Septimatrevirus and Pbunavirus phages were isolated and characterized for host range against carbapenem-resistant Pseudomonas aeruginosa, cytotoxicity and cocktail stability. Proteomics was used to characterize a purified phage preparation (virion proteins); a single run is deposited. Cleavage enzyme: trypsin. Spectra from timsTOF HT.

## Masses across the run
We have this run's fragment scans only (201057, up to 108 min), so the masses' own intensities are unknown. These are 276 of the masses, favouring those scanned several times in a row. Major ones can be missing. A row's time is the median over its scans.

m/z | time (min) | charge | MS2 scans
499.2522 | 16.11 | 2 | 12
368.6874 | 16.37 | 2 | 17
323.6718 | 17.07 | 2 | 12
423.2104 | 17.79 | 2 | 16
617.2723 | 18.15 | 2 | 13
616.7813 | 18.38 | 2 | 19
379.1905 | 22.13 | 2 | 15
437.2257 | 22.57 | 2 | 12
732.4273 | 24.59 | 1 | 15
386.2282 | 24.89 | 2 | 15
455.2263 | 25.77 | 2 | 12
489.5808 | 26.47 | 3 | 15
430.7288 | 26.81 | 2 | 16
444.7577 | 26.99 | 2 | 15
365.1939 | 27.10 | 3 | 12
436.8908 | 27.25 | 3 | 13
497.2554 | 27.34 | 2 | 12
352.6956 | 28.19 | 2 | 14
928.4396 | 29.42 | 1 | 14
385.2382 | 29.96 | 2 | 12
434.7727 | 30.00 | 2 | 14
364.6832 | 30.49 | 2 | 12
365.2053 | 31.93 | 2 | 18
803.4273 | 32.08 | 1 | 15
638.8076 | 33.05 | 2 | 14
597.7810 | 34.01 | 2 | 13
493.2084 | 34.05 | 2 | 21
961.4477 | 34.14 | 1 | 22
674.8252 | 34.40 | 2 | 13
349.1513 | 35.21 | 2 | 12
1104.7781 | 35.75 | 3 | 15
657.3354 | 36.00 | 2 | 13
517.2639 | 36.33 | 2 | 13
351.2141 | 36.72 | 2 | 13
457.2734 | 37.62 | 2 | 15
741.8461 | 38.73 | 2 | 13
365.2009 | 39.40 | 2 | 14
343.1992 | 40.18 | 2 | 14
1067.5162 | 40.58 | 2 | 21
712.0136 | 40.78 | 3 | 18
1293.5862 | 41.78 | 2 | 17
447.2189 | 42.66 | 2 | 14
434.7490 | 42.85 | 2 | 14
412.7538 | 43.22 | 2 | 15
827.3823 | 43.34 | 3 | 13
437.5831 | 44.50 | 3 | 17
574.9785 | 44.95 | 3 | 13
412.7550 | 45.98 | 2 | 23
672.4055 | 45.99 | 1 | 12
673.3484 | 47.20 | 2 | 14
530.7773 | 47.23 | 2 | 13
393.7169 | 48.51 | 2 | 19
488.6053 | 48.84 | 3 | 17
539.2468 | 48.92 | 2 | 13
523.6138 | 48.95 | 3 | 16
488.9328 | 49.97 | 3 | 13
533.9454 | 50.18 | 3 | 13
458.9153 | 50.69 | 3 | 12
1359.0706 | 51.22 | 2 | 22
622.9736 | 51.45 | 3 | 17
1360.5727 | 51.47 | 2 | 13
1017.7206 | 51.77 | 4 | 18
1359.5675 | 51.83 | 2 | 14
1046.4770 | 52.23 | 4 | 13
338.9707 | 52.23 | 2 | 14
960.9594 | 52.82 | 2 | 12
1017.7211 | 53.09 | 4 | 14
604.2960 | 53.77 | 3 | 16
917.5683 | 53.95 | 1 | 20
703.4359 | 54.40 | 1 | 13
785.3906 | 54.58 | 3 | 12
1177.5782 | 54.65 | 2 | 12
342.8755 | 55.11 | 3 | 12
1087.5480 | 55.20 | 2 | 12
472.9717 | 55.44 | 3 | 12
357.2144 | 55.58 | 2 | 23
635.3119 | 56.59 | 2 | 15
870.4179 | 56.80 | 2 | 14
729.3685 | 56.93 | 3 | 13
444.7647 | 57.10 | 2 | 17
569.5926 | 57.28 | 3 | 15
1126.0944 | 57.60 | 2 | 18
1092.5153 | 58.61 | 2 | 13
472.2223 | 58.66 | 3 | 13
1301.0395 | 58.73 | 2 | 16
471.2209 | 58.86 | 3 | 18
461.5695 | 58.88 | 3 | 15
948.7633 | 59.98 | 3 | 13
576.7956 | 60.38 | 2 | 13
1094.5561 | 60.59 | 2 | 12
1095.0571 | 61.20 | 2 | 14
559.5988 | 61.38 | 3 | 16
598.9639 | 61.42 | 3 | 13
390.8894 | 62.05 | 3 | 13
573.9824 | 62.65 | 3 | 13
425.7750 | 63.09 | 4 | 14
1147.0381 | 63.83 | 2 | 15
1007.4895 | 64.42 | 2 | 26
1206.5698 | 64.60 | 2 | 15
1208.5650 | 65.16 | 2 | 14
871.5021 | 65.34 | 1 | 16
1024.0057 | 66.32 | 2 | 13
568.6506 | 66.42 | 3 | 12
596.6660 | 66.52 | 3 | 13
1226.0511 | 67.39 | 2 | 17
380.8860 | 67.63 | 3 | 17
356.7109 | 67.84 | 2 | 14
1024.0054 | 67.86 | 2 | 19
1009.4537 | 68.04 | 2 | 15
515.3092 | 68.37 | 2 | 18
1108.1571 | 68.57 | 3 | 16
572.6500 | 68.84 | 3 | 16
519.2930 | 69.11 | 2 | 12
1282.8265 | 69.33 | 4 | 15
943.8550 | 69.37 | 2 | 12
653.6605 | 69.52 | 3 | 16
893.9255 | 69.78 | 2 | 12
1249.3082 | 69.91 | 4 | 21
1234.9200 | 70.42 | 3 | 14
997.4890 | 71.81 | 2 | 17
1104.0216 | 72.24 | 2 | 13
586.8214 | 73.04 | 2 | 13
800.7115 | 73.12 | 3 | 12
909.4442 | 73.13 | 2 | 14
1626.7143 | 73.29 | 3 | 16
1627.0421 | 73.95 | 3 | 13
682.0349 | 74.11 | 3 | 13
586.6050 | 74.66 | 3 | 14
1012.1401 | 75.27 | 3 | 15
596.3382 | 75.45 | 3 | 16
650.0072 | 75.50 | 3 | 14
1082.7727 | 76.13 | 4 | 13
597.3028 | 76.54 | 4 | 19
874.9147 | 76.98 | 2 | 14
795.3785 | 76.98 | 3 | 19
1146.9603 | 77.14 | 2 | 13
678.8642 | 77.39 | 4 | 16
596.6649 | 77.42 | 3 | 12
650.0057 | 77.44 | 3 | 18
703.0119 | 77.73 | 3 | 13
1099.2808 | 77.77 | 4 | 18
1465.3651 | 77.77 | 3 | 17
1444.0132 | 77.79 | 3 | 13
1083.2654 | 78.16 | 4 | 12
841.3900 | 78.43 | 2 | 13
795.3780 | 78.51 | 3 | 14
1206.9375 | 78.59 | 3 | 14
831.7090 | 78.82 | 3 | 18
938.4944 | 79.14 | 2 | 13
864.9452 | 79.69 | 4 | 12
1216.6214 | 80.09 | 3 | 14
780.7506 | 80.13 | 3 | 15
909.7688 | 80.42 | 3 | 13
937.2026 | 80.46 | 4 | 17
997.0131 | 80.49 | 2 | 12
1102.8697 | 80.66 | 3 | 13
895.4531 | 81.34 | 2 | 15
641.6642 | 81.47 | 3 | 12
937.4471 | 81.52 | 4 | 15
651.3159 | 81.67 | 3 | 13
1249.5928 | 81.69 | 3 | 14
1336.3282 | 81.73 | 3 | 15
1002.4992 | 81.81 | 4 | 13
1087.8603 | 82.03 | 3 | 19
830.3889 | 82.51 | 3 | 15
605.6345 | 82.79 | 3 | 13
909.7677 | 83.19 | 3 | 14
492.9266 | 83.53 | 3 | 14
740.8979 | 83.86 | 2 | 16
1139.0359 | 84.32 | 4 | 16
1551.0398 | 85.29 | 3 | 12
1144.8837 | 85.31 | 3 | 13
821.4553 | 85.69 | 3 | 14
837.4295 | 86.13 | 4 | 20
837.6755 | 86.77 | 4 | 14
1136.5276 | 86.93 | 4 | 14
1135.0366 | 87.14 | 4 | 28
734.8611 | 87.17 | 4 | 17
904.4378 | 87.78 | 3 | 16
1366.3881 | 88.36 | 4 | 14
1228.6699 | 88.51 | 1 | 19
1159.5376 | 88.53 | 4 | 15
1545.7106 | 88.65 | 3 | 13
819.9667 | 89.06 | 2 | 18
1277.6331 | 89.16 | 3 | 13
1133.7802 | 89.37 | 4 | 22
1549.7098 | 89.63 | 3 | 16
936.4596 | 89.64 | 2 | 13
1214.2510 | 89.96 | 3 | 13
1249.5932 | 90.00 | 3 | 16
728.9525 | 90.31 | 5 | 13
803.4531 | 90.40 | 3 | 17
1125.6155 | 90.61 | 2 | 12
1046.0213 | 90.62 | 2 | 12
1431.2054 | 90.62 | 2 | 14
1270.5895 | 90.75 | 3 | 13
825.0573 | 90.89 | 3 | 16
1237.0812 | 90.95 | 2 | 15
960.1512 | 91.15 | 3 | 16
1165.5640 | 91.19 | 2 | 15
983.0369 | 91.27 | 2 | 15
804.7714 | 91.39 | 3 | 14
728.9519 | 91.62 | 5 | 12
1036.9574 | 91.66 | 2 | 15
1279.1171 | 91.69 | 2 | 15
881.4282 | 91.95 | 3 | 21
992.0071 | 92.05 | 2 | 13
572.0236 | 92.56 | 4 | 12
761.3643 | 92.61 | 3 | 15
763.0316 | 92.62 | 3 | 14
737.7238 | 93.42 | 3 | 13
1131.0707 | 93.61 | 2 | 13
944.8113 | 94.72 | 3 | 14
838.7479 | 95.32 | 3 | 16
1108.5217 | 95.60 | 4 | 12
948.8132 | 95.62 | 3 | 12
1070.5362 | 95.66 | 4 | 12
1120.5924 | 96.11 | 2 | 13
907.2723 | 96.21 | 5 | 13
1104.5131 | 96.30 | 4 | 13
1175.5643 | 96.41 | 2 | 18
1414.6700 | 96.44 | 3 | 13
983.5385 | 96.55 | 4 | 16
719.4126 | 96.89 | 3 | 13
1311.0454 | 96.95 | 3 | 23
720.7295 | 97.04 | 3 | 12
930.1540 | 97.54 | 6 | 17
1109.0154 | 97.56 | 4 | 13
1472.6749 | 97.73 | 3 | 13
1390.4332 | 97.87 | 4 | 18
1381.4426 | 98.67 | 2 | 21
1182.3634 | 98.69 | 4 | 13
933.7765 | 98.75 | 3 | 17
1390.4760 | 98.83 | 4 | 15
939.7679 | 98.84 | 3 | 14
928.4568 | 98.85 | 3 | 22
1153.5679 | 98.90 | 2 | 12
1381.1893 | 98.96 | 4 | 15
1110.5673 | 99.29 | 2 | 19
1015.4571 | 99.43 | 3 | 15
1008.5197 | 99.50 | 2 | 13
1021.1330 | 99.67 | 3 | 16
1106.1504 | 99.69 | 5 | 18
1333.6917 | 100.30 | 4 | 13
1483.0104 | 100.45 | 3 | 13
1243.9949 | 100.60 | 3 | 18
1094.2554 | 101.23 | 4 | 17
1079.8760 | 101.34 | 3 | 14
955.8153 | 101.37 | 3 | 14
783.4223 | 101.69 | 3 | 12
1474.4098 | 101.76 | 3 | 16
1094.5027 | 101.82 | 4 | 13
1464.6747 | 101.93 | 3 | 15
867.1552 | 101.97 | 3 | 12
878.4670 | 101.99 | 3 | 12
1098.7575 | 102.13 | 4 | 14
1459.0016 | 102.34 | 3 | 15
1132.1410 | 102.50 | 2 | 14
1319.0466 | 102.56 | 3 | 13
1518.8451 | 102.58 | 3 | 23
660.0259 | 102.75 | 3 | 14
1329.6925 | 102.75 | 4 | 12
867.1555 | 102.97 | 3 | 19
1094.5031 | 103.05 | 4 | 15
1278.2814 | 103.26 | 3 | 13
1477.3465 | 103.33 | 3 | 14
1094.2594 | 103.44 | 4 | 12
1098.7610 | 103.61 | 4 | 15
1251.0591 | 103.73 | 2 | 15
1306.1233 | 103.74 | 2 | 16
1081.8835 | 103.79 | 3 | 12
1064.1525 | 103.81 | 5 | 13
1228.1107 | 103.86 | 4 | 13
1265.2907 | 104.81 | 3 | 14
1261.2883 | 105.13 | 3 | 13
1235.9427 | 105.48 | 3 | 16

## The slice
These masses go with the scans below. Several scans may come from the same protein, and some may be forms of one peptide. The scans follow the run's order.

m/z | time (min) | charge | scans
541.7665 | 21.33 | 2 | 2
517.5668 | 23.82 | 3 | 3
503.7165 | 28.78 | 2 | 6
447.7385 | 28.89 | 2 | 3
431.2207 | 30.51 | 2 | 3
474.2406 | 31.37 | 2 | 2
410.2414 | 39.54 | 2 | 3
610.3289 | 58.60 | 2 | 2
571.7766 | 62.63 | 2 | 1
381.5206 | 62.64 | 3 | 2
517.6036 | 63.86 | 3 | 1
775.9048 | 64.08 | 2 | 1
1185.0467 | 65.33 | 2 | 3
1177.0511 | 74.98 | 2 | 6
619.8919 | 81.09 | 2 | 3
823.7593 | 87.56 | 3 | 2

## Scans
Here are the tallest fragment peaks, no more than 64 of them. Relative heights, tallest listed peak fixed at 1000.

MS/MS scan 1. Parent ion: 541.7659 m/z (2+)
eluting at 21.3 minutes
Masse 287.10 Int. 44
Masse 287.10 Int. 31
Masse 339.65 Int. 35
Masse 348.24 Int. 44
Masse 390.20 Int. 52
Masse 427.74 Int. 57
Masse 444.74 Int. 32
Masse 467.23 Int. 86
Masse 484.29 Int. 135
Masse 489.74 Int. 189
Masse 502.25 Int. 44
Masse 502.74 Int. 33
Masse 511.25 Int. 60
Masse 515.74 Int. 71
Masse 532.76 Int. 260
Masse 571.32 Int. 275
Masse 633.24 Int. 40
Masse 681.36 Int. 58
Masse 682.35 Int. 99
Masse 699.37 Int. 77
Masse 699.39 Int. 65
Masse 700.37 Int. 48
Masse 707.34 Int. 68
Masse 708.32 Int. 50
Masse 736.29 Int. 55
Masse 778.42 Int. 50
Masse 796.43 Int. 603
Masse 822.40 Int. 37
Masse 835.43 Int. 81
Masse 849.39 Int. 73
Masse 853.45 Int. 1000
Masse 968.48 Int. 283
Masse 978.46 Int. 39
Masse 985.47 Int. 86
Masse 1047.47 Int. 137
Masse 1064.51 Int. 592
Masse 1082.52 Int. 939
Peak annotations:
y4 484.29
y5 +S 571.32
y6 +Q 699.37
y7 +P 796.43
y8 +G 853.45
y9 +D 968.48
b3 +NDG 287.10
b8 849.39
y6-H2O 681.36
y6-NH3 682.35
y7-H2O 778.42
y7-NH3++ 390.20
y8-H2O 835.43
parent-H2O++ 532.76
parent 1082.52
Proposed sequence: NDGPQSHLSK, very high, 99%

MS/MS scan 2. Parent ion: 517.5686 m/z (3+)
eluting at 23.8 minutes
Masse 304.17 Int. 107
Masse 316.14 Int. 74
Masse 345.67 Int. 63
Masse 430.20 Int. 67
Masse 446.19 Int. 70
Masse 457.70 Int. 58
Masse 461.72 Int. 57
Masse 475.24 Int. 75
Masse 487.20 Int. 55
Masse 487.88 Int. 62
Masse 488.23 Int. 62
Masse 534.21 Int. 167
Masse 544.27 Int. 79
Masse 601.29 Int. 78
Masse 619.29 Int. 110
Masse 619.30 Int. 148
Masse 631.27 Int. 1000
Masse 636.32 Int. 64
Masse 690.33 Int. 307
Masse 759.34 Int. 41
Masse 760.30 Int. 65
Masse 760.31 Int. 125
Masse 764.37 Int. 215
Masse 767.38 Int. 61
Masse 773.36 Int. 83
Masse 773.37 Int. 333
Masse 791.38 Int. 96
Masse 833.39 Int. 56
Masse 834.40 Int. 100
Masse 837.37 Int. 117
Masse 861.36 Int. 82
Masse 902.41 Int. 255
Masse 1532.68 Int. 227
Peak annotations:
y2 +ER 304.17
y4 +DD 534.21
y5 +P 631.27
y5++ 316.14
y6 +E 760.31
y7 +T 861.36
b4 475.24
b6 +SG 619.29
b7 +A 690.33
b7++ 345.67
b8 +T 791.38
y8-H2O++ 457.70
b5-H2O 544.27
b6-H2O 601.29
b8-H2O 773.37
b9-H2O 902.41
Proposed sequence: HHSLSGATEPDDER, very high, 99%

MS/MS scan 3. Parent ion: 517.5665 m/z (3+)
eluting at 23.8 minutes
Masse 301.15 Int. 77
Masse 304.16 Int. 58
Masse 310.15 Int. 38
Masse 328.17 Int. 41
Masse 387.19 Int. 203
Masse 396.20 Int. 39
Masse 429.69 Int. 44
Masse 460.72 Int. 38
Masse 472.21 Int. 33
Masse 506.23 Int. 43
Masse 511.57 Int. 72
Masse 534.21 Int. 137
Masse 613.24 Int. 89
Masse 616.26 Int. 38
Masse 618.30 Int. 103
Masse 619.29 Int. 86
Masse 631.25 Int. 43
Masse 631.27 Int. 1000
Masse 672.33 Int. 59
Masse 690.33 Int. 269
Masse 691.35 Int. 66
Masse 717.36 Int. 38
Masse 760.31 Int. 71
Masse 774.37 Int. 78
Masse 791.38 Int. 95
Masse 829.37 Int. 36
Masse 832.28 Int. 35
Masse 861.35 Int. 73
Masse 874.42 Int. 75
The same precursor as scan 2 and at about the same time. Shared peaks include scan 2's b7, b8, y2, y4, y5, y6 and y7.
Peak annotations:
y2 +ER 304.16
y4 +DD 534.21
y5 +P 631.27
y6 +E 760.31
y7 +T 861.35
b6++ 310.15
b7 +A 690.33
b8 +T 791.38
b8++ 396.20
b9++ +E 460.72
b6-H2O++ 301.15
b8-H2O++ 387.19
parent-H2O+++ 511.57
Proposed sequence: HHSLSGATEPDDER, high, 90%

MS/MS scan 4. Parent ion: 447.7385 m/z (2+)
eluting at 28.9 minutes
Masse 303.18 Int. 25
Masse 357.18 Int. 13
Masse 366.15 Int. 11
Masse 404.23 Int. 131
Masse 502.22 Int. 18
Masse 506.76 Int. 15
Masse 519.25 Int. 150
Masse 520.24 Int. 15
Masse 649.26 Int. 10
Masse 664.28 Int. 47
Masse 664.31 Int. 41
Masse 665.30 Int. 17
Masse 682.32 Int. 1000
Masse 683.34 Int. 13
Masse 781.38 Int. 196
Peak annotations:
y2 +QR 303.18
y3 +T 404.23
y4 +D 519.25
y5 +Y 682.32
y6 +V 781.38
y4-NH3 502.22
y5-H2O 664.31
Proposed sequence: IVYDTQR, very high, 98%

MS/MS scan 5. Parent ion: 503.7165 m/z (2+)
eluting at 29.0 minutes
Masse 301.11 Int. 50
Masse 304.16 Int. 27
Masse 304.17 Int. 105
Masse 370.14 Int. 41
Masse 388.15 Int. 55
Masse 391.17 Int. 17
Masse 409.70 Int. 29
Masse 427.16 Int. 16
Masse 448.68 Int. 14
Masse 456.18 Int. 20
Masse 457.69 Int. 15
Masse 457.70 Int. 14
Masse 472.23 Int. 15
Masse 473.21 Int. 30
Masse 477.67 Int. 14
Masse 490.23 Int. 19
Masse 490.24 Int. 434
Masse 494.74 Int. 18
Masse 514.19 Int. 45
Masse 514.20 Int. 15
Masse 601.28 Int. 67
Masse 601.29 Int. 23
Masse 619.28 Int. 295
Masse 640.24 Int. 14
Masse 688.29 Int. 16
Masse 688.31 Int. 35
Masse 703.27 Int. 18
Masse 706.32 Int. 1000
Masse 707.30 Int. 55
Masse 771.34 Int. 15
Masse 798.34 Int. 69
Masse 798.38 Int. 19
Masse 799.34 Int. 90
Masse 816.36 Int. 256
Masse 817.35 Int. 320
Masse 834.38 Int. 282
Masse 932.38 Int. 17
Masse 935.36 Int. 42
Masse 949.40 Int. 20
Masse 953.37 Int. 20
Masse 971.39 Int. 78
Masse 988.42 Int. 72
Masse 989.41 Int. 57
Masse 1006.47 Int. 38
Peak annotations:
y2 +ER 304.17
y3 +W 490.24
y4 +E 619.28
y5 +S 706.32
y6 +Q 834.38
y7 +D 949.40
b3 +GDQ 301.11
b4 +S 388.15
b6 +EW 703.27
y3-H2O 472.23
y3-NH3 473.21
y4-H2O 601.28
y5-H2O 688.31
y6-H2O 816.36
y6-NH3 817.35
y7-NH3 932.38
b4-H2O 370.14
Proposed sequence: GDQSEWER, very high, 99%

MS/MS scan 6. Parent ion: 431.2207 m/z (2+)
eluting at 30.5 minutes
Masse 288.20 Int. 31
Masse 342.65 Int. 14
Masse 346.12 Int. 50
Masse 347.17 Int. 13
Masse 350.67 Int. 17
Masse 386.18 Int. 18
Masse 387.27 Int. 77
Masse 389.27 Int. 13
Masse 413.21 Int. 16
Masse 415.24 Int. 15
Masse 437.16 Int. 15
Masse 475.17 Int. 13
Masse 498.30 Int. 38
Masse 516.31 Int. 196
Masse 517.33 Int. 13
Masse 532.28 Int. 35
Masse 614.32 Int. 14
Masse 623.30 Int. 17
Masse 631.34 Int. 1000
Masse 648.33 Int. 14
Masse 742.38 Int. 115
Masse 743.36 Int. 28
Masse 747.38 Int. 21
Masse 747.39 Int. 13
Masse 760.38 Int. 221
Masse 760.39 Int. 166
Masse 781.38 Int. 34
Peak annotations:
y2 +LR 288.20
y3 +V 387.27
y4 +E 516.31
y5 +D 631.34
y6 +E 760.38
b3 +TED 346.12
b4 +E 475.17
y4-H2O 498.30
y5-NH3 614.32
y6-H2O 742.38
y6-NH3 743.36
Proposed sequence: TEDEVLR, very high, 99%

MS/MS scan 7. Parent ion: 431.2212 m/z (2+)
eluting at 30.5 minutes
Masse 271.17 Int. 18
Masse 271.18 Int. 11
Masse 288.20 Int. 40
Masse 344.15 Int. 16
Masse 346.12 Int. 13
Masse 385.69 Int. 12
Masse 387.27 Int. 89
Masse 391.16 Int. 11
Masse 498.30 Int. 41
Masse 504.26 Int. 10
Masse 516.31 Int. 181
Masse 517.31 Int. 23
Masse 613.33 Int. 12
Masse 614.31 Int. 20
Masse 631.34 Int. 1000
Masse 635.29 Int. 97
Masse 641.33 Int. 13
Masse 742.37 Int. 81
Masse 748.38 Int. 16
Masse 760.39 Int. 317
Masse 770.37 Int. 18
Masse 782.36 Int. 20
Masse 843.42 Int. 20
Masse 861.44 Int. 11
Same precursor as scan 6 and at about the same time. Recurring here: scan 6's b3, y2, y3, y4, y5 and y6.
Peak annotations:
y2 +LR 288.20
y3 +V 387.27
y4 +E 516.31
y5 +D 631.34
y6 +E 760.39
b3 +TED 346.12
y2-NH3 271.17
y4-H2O 498.30
y5-H2O 613.33
y5-NH3 614.31
y6-H2O 742.37
internal DEV 344.15
Proposed sequence: TEDEVLR, very high, 99%

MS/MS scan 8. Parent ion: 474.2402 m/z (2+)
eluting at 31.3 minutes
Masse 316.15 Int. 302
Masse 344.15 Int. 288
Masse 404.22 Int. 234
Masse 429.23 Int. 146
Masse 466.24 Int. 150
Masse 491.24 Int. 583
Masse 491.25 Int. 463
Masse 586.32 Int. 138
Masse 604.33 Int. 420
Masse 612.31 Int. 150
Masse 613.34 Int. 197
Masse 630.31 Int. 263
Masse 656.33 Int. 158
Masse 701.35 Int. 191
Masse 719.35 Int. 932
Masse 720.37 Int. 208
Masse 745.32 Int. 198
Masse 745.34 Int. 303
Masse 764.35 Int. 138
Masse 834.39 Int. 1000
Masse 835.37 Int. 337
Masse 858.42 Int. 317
Peak annotations:
y4 404.22
y5 +S 491.25
y6 +L 604.33
y7 +D 719.35
y8 +D 834.39
b3 +LDD 344.15
b8 858.42
y6-H2O 586.32
y7-H2O 701.35
a3 316.15
Proposed sequence: LDDLSKGEA, very high, 99%

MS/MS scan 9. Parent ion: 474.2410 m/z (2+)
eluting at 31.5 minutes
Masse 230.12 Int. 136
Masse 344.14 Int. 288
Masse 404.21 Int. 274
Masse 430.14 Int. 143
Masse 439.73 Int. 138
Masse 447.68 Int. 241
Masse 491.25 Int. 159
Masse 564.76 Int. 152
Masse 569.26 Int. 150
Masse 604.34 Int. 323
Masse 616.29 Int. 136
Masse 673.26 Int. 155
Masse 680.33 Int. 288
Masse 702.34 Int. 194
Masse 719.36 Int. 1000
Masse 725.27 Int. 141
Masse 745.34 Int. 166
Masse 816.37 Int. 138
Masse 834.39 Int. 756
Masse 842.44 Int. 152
Same precursor as scan 8 and at about the same time. Shared peaks include that scan's b3, y4, y5, y6, y7 and y8.
Peak annotations:
y4 404.21
y5 +S 491.25
y6 +L 604.34
y7 +D 719.36
y8 +D 834.39
b3 +LDD 344.14
y7-NH3 702.34
y8-H2O 816.37
Proposed sequence: LDDLSKGEA, very high, 99%

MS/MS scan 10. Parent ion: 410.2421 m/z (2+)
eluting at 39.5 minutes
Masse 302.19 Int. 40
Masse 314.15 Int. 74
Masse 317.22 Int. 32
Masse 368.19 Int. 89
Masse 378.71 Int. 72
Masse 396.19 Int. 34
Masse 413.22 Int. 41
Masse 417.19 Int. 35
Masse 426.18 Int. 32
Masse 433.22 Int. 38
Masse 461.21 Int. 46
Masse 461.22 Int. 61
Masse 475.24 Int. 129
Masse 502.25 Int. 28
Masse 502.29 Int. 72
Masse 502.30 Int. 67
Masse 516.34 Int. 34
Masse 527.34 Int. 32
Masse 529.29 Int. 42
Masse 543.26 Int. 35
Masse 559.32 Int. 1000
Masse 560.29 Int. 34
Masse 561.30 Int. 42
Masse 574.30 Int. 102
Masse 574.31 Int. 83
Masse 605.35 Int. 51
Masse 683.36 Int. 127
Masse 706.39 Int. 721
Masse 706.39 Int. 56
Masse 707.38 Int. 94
Peak annotations:
y3 +AVK 317.22
y5 +GQ 502.29
y6 +G 559.32
y7 +F 706.39
b6 574.30
internal GGQA 314.15
Proposed sequence: LFGGQAVK, high, 85%; or something unlisted, very low, 15%

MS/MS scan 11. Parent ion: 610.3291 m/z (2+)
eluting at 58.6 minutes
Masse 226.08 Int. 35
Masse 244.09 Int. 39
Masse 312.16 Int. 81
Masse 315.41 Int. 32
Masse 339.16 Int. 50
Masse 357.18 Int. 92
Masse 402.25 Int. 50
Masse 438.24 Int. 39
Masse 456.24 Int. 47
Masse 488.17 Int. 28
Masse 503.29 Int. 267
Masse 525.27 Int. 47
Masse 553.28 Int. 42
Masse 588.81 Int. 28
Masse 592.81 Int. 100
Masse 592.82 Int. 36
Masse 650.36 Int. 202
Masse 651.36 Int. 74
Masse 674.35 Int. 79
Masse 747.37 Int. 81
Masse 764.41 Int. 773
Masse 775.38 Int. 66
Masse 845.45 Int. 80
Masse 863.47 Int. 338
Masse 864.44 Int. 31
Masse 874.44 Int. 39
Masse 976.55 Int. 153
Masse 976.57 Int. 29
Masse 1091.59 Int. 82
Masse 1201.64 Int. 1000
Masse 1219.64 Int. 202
Peak annotations:
y3 +QVR 402.25
y4 +T 503.29
y5 +F 650.36
y6 +N 764.41
y7 +V 863.47
y8 +I 976.55
y9 +D 1091.59
b2 +QD 244.09
b3 +I 357.18
b4 +V 456.24
y6-NH3 747.37
y7-H2O 845.45
b2-H2O 226.08
b3-H2O 339.16
b4-H2O 438.24
parent 1219.64
Proposed sequence: QDIVNFTQVR, very high, 99%

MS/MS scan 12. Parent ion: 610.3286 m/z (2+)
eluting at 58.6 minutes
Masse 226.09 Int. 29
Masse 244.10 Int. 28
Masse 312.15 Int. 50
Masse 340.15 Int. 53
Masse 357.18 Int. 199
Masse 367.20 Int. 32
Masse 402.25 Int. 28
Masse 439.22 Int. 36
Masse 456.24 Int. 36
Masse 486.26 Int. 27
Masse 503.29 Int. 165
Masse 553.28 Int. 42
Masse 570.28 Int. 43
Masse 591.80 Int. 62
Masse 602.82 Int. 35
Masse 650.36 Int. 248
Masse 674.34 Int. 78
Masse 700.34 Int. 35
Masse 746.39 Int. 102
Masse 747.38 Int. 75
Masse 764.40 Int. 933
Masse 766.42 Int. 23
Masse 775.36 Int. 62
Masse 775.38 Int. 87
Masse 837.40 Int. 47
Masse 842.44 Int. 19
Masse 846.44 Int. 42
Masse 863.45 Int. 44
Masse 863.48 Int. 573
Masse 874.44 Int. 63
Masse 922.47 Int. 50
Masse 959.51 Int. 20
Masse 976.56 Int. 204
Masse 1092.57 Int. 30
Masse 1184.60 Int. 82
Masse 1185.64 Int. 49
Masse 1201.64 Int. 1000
The same precursor as scan 11 and at about the same time. Recurring here: that scan's b3, b4, y3, y4, y5, y6, y7 and y8.
Peak annotations:
y3 +QVR 402.25
y4 +T 503.29
y5 +F 650.36
y6 +N 764.40
y7 +V 863.48
y8 +I 976.56
b2 +QD 244.10
b3 +I 357.18
b4 +V 456.24
b5 +N 570.28
y4-NH3 486.26
y6-H2O 746.39
y6-NH3 747.38
y7-NH3 846.44
b2-H2O 226.09
b3-NH3 340.15
b4-NH3 439.22
b6-NH3 700.34
Proposed sequence: QDIVNFTQVR, very high, 99%

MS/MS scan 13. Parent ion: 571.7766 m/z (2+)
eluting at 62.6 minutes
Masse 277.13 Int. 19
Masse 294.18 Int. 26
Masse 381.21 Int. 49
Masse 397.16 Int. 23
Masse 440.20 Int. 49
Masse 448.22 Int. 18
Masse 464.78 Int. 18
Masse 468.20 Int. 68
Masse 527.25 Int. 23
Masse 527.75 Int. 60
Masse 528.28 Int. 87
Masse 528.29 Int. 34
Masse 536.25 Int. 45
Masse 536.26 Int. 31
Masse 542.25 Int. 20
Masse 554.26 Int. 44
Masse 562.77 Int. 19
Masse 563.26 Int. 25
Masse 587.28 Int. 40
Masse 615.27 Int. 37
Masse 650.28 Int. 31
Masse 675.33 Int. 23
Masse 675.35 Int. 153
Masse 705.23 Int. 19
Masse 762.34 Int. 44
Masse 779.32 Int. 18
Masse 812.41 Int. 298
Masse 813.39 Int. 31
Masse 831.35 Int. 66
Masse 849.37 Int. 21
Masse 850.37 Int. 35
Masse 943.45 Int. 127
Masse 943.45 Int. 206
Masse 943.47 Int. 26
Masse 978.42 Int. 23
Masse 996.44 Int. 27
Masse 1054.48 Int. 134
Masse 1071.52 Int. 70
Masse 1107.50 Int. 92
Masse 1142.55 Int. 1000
Peak annotations:
y2 +FK 294.18
y3 +S 381.21
y4 +F 528.28
y5 +F 675.35
y6 +H 812.41
y7 +M 943.45
y8 +Q 1071.52
y8++ 536.26
b4 468.20
b5 +F 615.27
b6 +F 762.34
b7 +S 849.37
b8 +F 996.44
y8-NH3 1054.48
y8-H2O++ 527.25
y8-NH3++ 527.75
b7-H2O 831.35
b8-H2O 978.42
a4 440.20
a5 587.28
parent-H2O++ 562.77
parent-NH3++ 563.26
parent 1142.55
internal QMH 397.16
Proposed sequence: AQMHFFSFK, very high, 99%

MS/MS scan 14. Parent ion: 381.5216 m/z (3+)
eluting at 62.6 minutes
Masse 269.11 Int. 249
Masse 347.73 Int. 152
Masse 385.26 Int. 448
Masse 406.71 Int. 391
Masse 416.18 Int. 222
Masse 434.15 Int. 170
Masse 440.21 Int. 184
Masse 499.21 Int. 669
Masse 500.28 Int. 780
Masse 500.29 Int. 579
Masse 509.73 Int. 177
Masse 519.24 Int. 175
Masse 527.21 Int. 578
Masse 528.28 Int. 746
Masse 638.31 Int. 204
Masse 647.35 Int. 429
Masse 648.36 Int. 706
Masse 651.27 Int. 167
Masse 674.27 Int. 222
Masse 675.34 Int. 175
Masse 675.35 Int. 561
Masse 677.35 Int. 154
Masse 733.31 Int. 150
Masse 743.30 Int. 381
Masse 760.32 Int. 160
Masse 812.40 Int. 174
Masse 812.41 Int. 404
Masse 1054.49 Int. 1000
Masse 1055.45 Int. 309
The same neutral mass as scan 13, in a different charge state and at about the same time. The peaks in common include scan 13's y4, y5 and y6.
Peak annotations:
y4 528.28
y5 +F 675.35
y6 +H 812.41
y6++ 406.71
y8-NH3 1054.49
b7-H2O++ 416.18
internal HFFS 519.24
Proposed sequence: AQMHFFSFK, high, 90%

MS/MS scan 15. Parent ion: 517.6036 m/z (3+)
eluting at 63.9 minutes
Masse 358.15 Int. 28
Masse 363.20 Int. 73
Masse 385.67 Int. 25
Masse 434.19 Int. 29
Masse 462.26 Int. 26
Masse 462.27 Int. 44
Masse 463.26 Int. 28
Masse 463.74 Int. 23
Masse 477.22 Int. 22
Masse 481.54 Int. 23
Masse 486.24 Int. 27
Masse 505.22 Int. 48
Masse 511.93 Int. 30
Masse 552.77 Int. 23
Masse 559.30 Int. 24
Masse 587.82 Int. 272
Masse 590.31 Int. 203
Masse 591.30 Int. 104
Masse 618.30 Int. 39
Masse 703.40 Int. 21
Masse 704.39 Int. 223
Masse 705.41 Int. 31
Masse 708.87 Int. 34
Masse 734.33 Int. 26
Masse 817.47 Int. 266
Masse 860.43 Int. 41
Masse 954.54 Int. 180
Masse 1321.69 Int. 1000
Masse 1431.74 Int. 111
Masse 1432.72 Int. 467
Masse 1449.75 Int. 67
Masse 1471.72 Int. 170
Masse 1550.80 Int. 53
Peak annotations:
y3 +TSR 363.20
y4 +V 462.27
y5 +E 591.30
y6 +L 704.39
y7 +L 817.47
y8 +H 954.54
y9++ +Y 559.30
y10++ +G 587.82
y11 +F 1321.69
y12 +Q 1449.75
b6 734.33
y12-H2O 1431.74
y12-NH3 1432.72
parent-NH3+++ 511.93
parent 1550.80
internal FGYH 505.22
Proposed sequence: TQFGYHLLEVTSR, very high, 99%

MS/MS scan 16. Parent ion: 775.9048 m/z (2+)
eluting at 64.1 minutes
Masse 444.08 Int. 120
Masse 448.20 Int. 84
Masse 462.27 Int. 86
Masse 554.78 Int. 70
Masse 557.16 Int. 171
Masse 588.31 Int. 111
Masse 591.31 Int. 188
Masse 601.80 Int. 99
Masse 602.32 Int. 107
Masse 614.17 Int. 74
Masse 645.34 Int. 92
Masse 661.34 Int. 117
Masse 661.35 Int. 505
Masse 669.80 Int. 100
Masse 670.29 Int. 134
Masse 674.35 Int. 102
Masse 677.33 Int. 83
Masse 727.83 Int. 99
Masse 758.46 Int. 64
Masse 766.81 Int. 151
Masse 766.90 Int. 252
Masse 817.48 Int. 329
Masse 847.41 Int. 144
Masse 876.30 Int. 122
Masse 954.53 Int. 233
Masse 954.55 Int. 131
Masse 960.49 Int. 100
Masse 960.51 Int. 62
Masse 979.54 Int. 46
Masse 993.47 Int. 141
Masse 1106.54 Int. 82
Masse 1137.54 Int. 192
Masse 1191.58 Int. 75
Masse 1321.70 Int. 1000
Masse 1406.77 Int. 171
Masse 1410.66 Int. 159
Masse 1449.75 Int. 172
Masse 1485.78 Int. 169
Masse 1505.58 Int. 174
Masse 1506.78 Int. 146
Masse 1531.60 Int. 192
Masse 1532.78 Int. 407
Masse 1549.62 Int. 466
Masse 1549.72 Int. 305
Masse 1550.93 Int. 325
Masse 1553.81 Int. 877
The same neutral mass as scan 15, at another charge and at about the same time. Recurring here: scan 15's y4, y5, y7, y8, y11 and y12.
Peak annotations:
y4 462.27
y5 +E 591.31
y7 +LL 817.48
y8 +H 954.53
y11 +FGY 1321.70
y11++ 661.35
y12 +Q 1449.75
b7 847.41
b8 +L 960.49
b11++ +EVT 645.34
parent-H2O++ 766.90
Proposed sequence: TQFGYHLLEVTSR, very high, 99%

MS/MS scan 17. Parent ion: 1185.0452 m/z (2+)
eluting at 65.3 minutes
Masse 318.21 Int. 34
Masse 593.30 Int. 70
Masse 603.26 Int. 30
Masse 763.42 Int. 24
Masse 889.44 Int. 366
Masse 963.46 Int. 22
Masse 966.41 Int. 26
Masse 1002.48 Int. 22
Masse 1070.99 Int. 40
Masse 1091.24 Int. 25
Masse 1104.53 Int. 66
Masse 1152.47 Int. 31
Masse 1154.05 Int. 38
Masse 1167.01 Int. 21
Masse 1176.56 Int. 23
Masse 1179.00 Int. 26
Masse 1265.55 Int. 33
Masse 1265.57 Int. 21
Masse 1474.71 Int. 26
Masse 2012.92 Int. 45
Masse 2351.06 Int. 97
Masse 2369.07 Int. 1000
Peak annotations:
y5 593.30
y8 +PAQ 889.44
y10 +SQ 1104.53
y14 1474.71
y20++ 1070.99
b6 603.26
b9 +YEA 966.41
b11 +AD 1152.47
b12 +L 1265.55
parent 2369.07
Proposed sequence: DLESSAYEAADLSQPAQEM[Oxidation]GLK, high, 90%

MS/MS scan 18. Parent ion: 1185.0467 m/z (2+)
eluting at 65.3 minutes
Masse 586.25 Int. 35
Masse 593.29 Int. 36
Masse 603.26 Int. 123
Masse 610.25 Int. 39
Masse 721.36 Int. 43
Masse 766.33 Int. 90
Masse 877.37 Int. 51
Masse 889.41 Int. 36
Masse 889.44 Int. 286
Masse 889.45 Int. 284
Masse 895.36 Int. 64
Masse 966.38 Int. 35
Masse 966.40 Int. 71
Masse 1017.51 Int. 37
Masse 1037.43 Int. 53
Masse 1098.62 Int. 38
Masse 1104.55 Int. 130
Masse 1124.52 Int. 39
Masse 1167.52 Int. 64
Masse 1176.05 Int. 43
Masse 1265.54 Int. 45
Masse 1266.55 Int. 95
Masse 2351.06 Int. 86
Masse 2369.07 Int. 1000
The same precursor as scan 17 and at about the same time. Shared peaks include that scan's b6, b9, b12, y5, y8 and y10.
Peak annotations:
y5 593.29
y6 +Q 721.36
y8 +PA 889.44
y9 +Q 1017.51
y10 +S 1104.55
b6 603.26
b7 +Y 766.33
b8 +E 895.36
b9 +A 966.40
b10 +A 1037.43
b12 +DL 1265.54
b8-H2O 877.37
parent-H2O++ 1176.05
parent 2369.07
Proposed sequence: DLESSAYEAADLSQPAQEM[Oxidation]GLK, high, 90%

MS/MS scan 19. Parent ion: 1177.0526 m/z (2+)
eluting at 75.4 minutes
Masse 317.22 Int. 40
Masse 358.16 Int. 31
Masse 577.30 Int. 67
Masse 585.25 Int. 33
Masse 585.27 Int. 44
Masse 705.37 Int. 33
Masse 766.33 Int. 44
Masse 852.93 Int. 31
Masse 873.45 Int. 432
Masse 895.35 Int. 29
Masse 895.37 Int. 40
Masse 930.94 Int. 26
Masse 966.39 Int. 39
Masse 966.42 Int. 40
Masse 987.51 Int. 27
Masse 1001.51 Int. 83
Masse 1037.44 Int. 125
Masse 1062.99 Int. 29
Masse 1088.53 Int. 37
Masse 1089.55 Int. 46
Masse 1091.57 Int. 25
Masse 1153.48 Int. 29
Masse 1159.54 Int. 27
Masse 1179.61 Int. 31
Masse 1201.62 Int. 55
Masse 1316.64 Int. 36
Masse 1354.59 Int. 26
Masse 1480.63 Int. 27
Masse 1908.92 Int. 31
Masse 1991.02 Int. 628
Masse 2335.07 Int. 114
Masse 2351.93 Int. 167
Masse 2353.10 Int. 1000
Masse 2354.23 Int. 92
Against scan 17, the neutral mass is about 15.99 Da lighter. Shared peaks include scan 17's b9. Moved by the same mass, divided by the ion's charge: that scan's y5 to 577.30, y8 to 873.45, y10 to 1088.53, y20++ to 1062.99.
Peak annotations:
y3 +GLK 317.22
y5 +EM 577.30
y6 +Q 705.37
y8 +PA 873.45
y9 +Q 1001.51
y10 +S 1088.53
y11 +L 1201.62
y12 +D 1316.64
y18 1908.92
y20++ +ES 1062.99
b3 +DLE 358.16
b7 766.33
b8 +E 895.37
b9 +A 966.42
b10 +A 1037.44
b14 1480.63
b6-H2O 585.25
parent 2353.10
Proposed sequence: DLESSAYEAADLSQPAQEMGLK, very high, 99%

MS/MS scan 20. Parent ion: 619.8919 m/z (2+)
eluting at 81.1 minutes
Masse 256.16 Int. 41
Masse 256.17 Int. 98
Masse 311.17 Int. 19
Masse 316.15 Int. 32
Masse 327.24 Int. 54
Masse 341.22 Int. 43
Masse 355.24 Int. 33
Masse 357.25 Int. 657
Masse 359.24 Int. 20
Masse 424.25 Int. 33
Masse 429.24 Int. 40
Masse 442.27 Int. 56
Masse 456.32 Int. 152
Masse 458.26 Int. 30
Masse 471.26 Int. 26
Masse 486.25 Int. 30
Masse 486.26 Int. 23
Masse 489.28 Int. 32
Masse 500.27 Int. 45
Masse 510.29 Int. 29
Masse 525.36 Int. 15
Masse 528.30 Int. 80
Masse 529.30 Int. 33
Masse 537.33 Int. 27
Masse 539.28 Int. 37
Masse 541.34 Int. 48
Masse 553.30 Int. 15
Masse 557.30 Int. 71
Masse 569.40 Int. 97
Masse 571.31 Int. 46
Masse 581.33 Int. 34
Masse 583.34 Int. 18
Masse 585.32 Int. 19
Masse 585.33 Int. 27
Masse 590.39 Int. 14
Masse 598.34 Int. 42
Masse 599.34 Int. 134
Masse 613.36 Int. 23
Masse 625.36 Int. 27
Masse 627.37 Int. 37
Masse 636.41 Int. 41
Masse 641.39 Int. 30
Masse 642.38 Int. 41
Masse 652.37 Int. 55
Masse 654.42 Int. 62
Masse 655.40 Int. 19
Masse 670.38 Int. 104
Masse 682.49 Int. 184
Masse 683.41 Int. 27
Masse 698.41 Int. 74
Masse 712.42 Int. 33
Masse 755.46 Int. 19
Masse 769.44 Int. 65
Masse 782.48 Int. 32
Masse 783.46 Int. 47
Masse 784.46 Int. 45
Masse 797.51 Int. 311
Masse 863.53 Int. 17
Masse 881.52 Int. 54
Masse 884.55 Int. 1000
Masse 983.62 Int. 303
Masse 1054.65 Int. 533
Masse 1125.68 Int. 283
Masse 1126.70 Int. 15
Peak annotations:
y3 +PIK 357.25
y4 +V 456.32
y5 +L 569.40
y6 +L 682.49
y7 +D 797.51
y8 +S 884.55
y9 +V 983.62
y10 +A 1054.65
y11 +A 1125.68
b3 +IAA 256.17
b4 +V 355.24
b5 +S 442.27
b6 +D 557.30
b7 +L 670.38
b8 +L 783.46
b5-H2O 424.25
b6-H2O 539.28
b7-H2O 652.37
a4 327.24
a6 529.30
a7 642.38
internal SDL 316.15
internal SDLL 429.24
Proposed sequence: IAAVSDLLVPIK, very high, 99%

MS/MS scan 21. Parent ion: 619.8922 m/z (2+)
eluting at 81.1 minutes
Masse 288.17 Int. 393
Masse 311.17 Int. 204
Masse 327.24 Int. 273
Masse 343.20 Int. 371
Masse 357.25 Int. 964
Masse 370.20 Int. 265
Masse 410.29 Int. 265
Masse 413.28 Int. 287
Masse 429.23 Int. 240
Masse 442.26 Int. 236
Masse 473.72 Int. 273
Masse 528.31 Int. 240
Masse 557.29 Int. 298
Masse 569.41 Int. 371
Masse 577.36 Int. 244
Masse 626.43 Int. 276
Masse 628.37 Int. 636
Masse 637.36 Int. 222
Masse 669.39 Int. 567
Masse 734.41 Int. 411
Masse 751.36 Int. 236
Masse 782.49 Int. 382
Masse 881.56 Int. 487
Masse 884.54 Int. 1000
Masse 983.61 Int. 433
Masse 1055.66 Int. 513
Same precursor as scan 20 and at about the same time. Recurring here: scan 20's b5, b6, y3, y5, y8 and y9.
Peak annotations:
y3 +PIK 357.25
y5 +LV 569.41
y8 +SDL 884.54
y9 +V 983.61
b5 442.26
b6 +D 557.29
internal SDLL 429.23
Proposed sequence: IAAVSDLLVPIK, very high, 99%

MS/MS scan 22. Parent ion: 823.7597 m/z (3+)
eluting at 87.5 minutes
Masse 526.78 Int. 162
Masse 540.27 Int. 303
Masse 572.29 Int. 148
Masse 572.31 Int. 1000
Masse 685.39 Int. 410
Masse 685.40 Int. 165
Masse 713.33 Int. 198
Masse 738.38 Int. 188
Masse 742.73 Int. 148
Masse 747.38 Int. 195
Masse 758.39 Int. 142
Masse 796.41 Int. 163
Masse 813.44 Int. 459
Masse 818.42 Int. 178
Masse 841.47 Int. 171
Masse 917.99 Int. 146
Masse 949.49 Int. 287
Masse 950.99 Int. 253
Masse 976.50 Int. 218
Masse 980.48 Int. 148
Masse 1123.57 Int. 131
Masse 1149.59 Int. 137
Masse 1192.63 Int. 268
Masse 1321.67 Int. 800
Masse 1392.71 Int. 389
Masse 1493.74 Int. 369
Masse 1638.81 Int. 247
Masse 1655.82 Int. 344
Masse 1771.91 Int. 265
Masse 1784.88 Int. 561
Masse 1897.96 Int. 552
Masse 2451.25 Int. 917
Peak annotations:
y6 572.31
y7 +I 685.39
y8 +Q 813.44
y9 +Y 976.50
y17 1771.91
b9 980.48
b10++ +V 540.27
b11 +I 1192.63
b12 +E 1321.67
b13 +A 1392.71
b14 +T 1493.74
b14++ 747.38
b16 +YQ 1784.88
b17 +I 1897.96
b17++ 949.49
y8-NH3 796.41
b14-H2O++ 738.38
b15-H2O 1638.81
Proposed sequence: GLGHFWPANVIEATYQIPGEAAK, high, 90%

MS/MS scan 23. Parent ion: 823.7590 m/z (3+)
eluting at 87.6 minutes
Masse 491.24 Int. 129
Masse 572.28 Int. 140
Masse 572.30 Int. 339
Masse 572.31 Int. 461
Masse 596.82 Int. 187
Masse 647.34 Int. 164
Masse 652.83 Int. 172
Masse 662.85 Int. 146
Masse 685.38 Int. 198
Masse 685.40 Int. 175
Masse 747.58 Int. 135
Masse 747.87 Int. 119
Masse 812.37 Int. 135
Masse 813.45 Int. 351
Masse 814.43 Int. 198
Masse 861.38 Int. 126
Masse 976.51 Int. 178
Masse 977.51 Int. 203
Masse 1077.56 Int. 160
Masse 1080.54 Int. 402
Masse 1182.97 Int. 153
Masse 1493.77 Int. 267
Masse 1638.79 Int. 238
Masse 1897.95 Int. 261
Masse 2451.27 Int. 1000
Same precursor as scan 22 and at about the same time. Recurring here: that scan's b14, b17, y6, y7, y8 and y9.
Peak annotations:
y6 572.30
y7 +I 685.38
y8 +Q 813.45
y9 +Y 976.51
y10 +T 1077.56
b11++ 596.82
b14 +EAT 1493.77
b17 +YQI 1897.95
b12-NH3++ 652.83
b15-H2O 1638.79
y9 isotope 977.51
Proposed sequence: GLGHFWPANVIEATYQIPGEAAK, high, 90%

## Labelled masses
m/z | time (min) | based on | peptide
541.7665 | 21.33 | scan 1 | NDGPQSHLSK
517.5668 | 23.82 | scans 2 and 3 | HHSLSGATEPDDER
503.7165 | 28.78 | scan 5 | GDQSEWER
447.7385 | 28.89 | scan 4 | IVYDTQR
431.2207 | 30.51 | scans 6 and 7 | TEDEVLR
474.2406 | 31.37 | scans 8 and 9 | LDDLSKGEA
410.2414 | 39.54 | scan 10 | LFGGQAVK
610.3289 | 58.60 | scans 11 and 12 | QDIVNFTQVR
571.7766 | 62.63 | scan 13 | AQMHFFSFK
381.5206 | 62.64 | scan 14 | AQMHFFSFK
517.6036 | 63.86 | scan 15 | TQFGYHLLEVTSR
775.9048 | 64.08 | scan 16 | TQFGYHLLEVTSR
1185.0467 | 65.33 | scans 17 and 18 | DLESSAYEAADLSQPAQEM[Oxidation]GLK
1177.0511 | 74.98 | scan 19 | DLESSAYEAADLSQPAQEMGLK
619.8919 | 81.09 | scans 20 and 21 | IAAVSDLLVPIK
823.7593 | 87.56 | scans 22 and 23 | GLGHFWPANVIEATYQIPGEAAK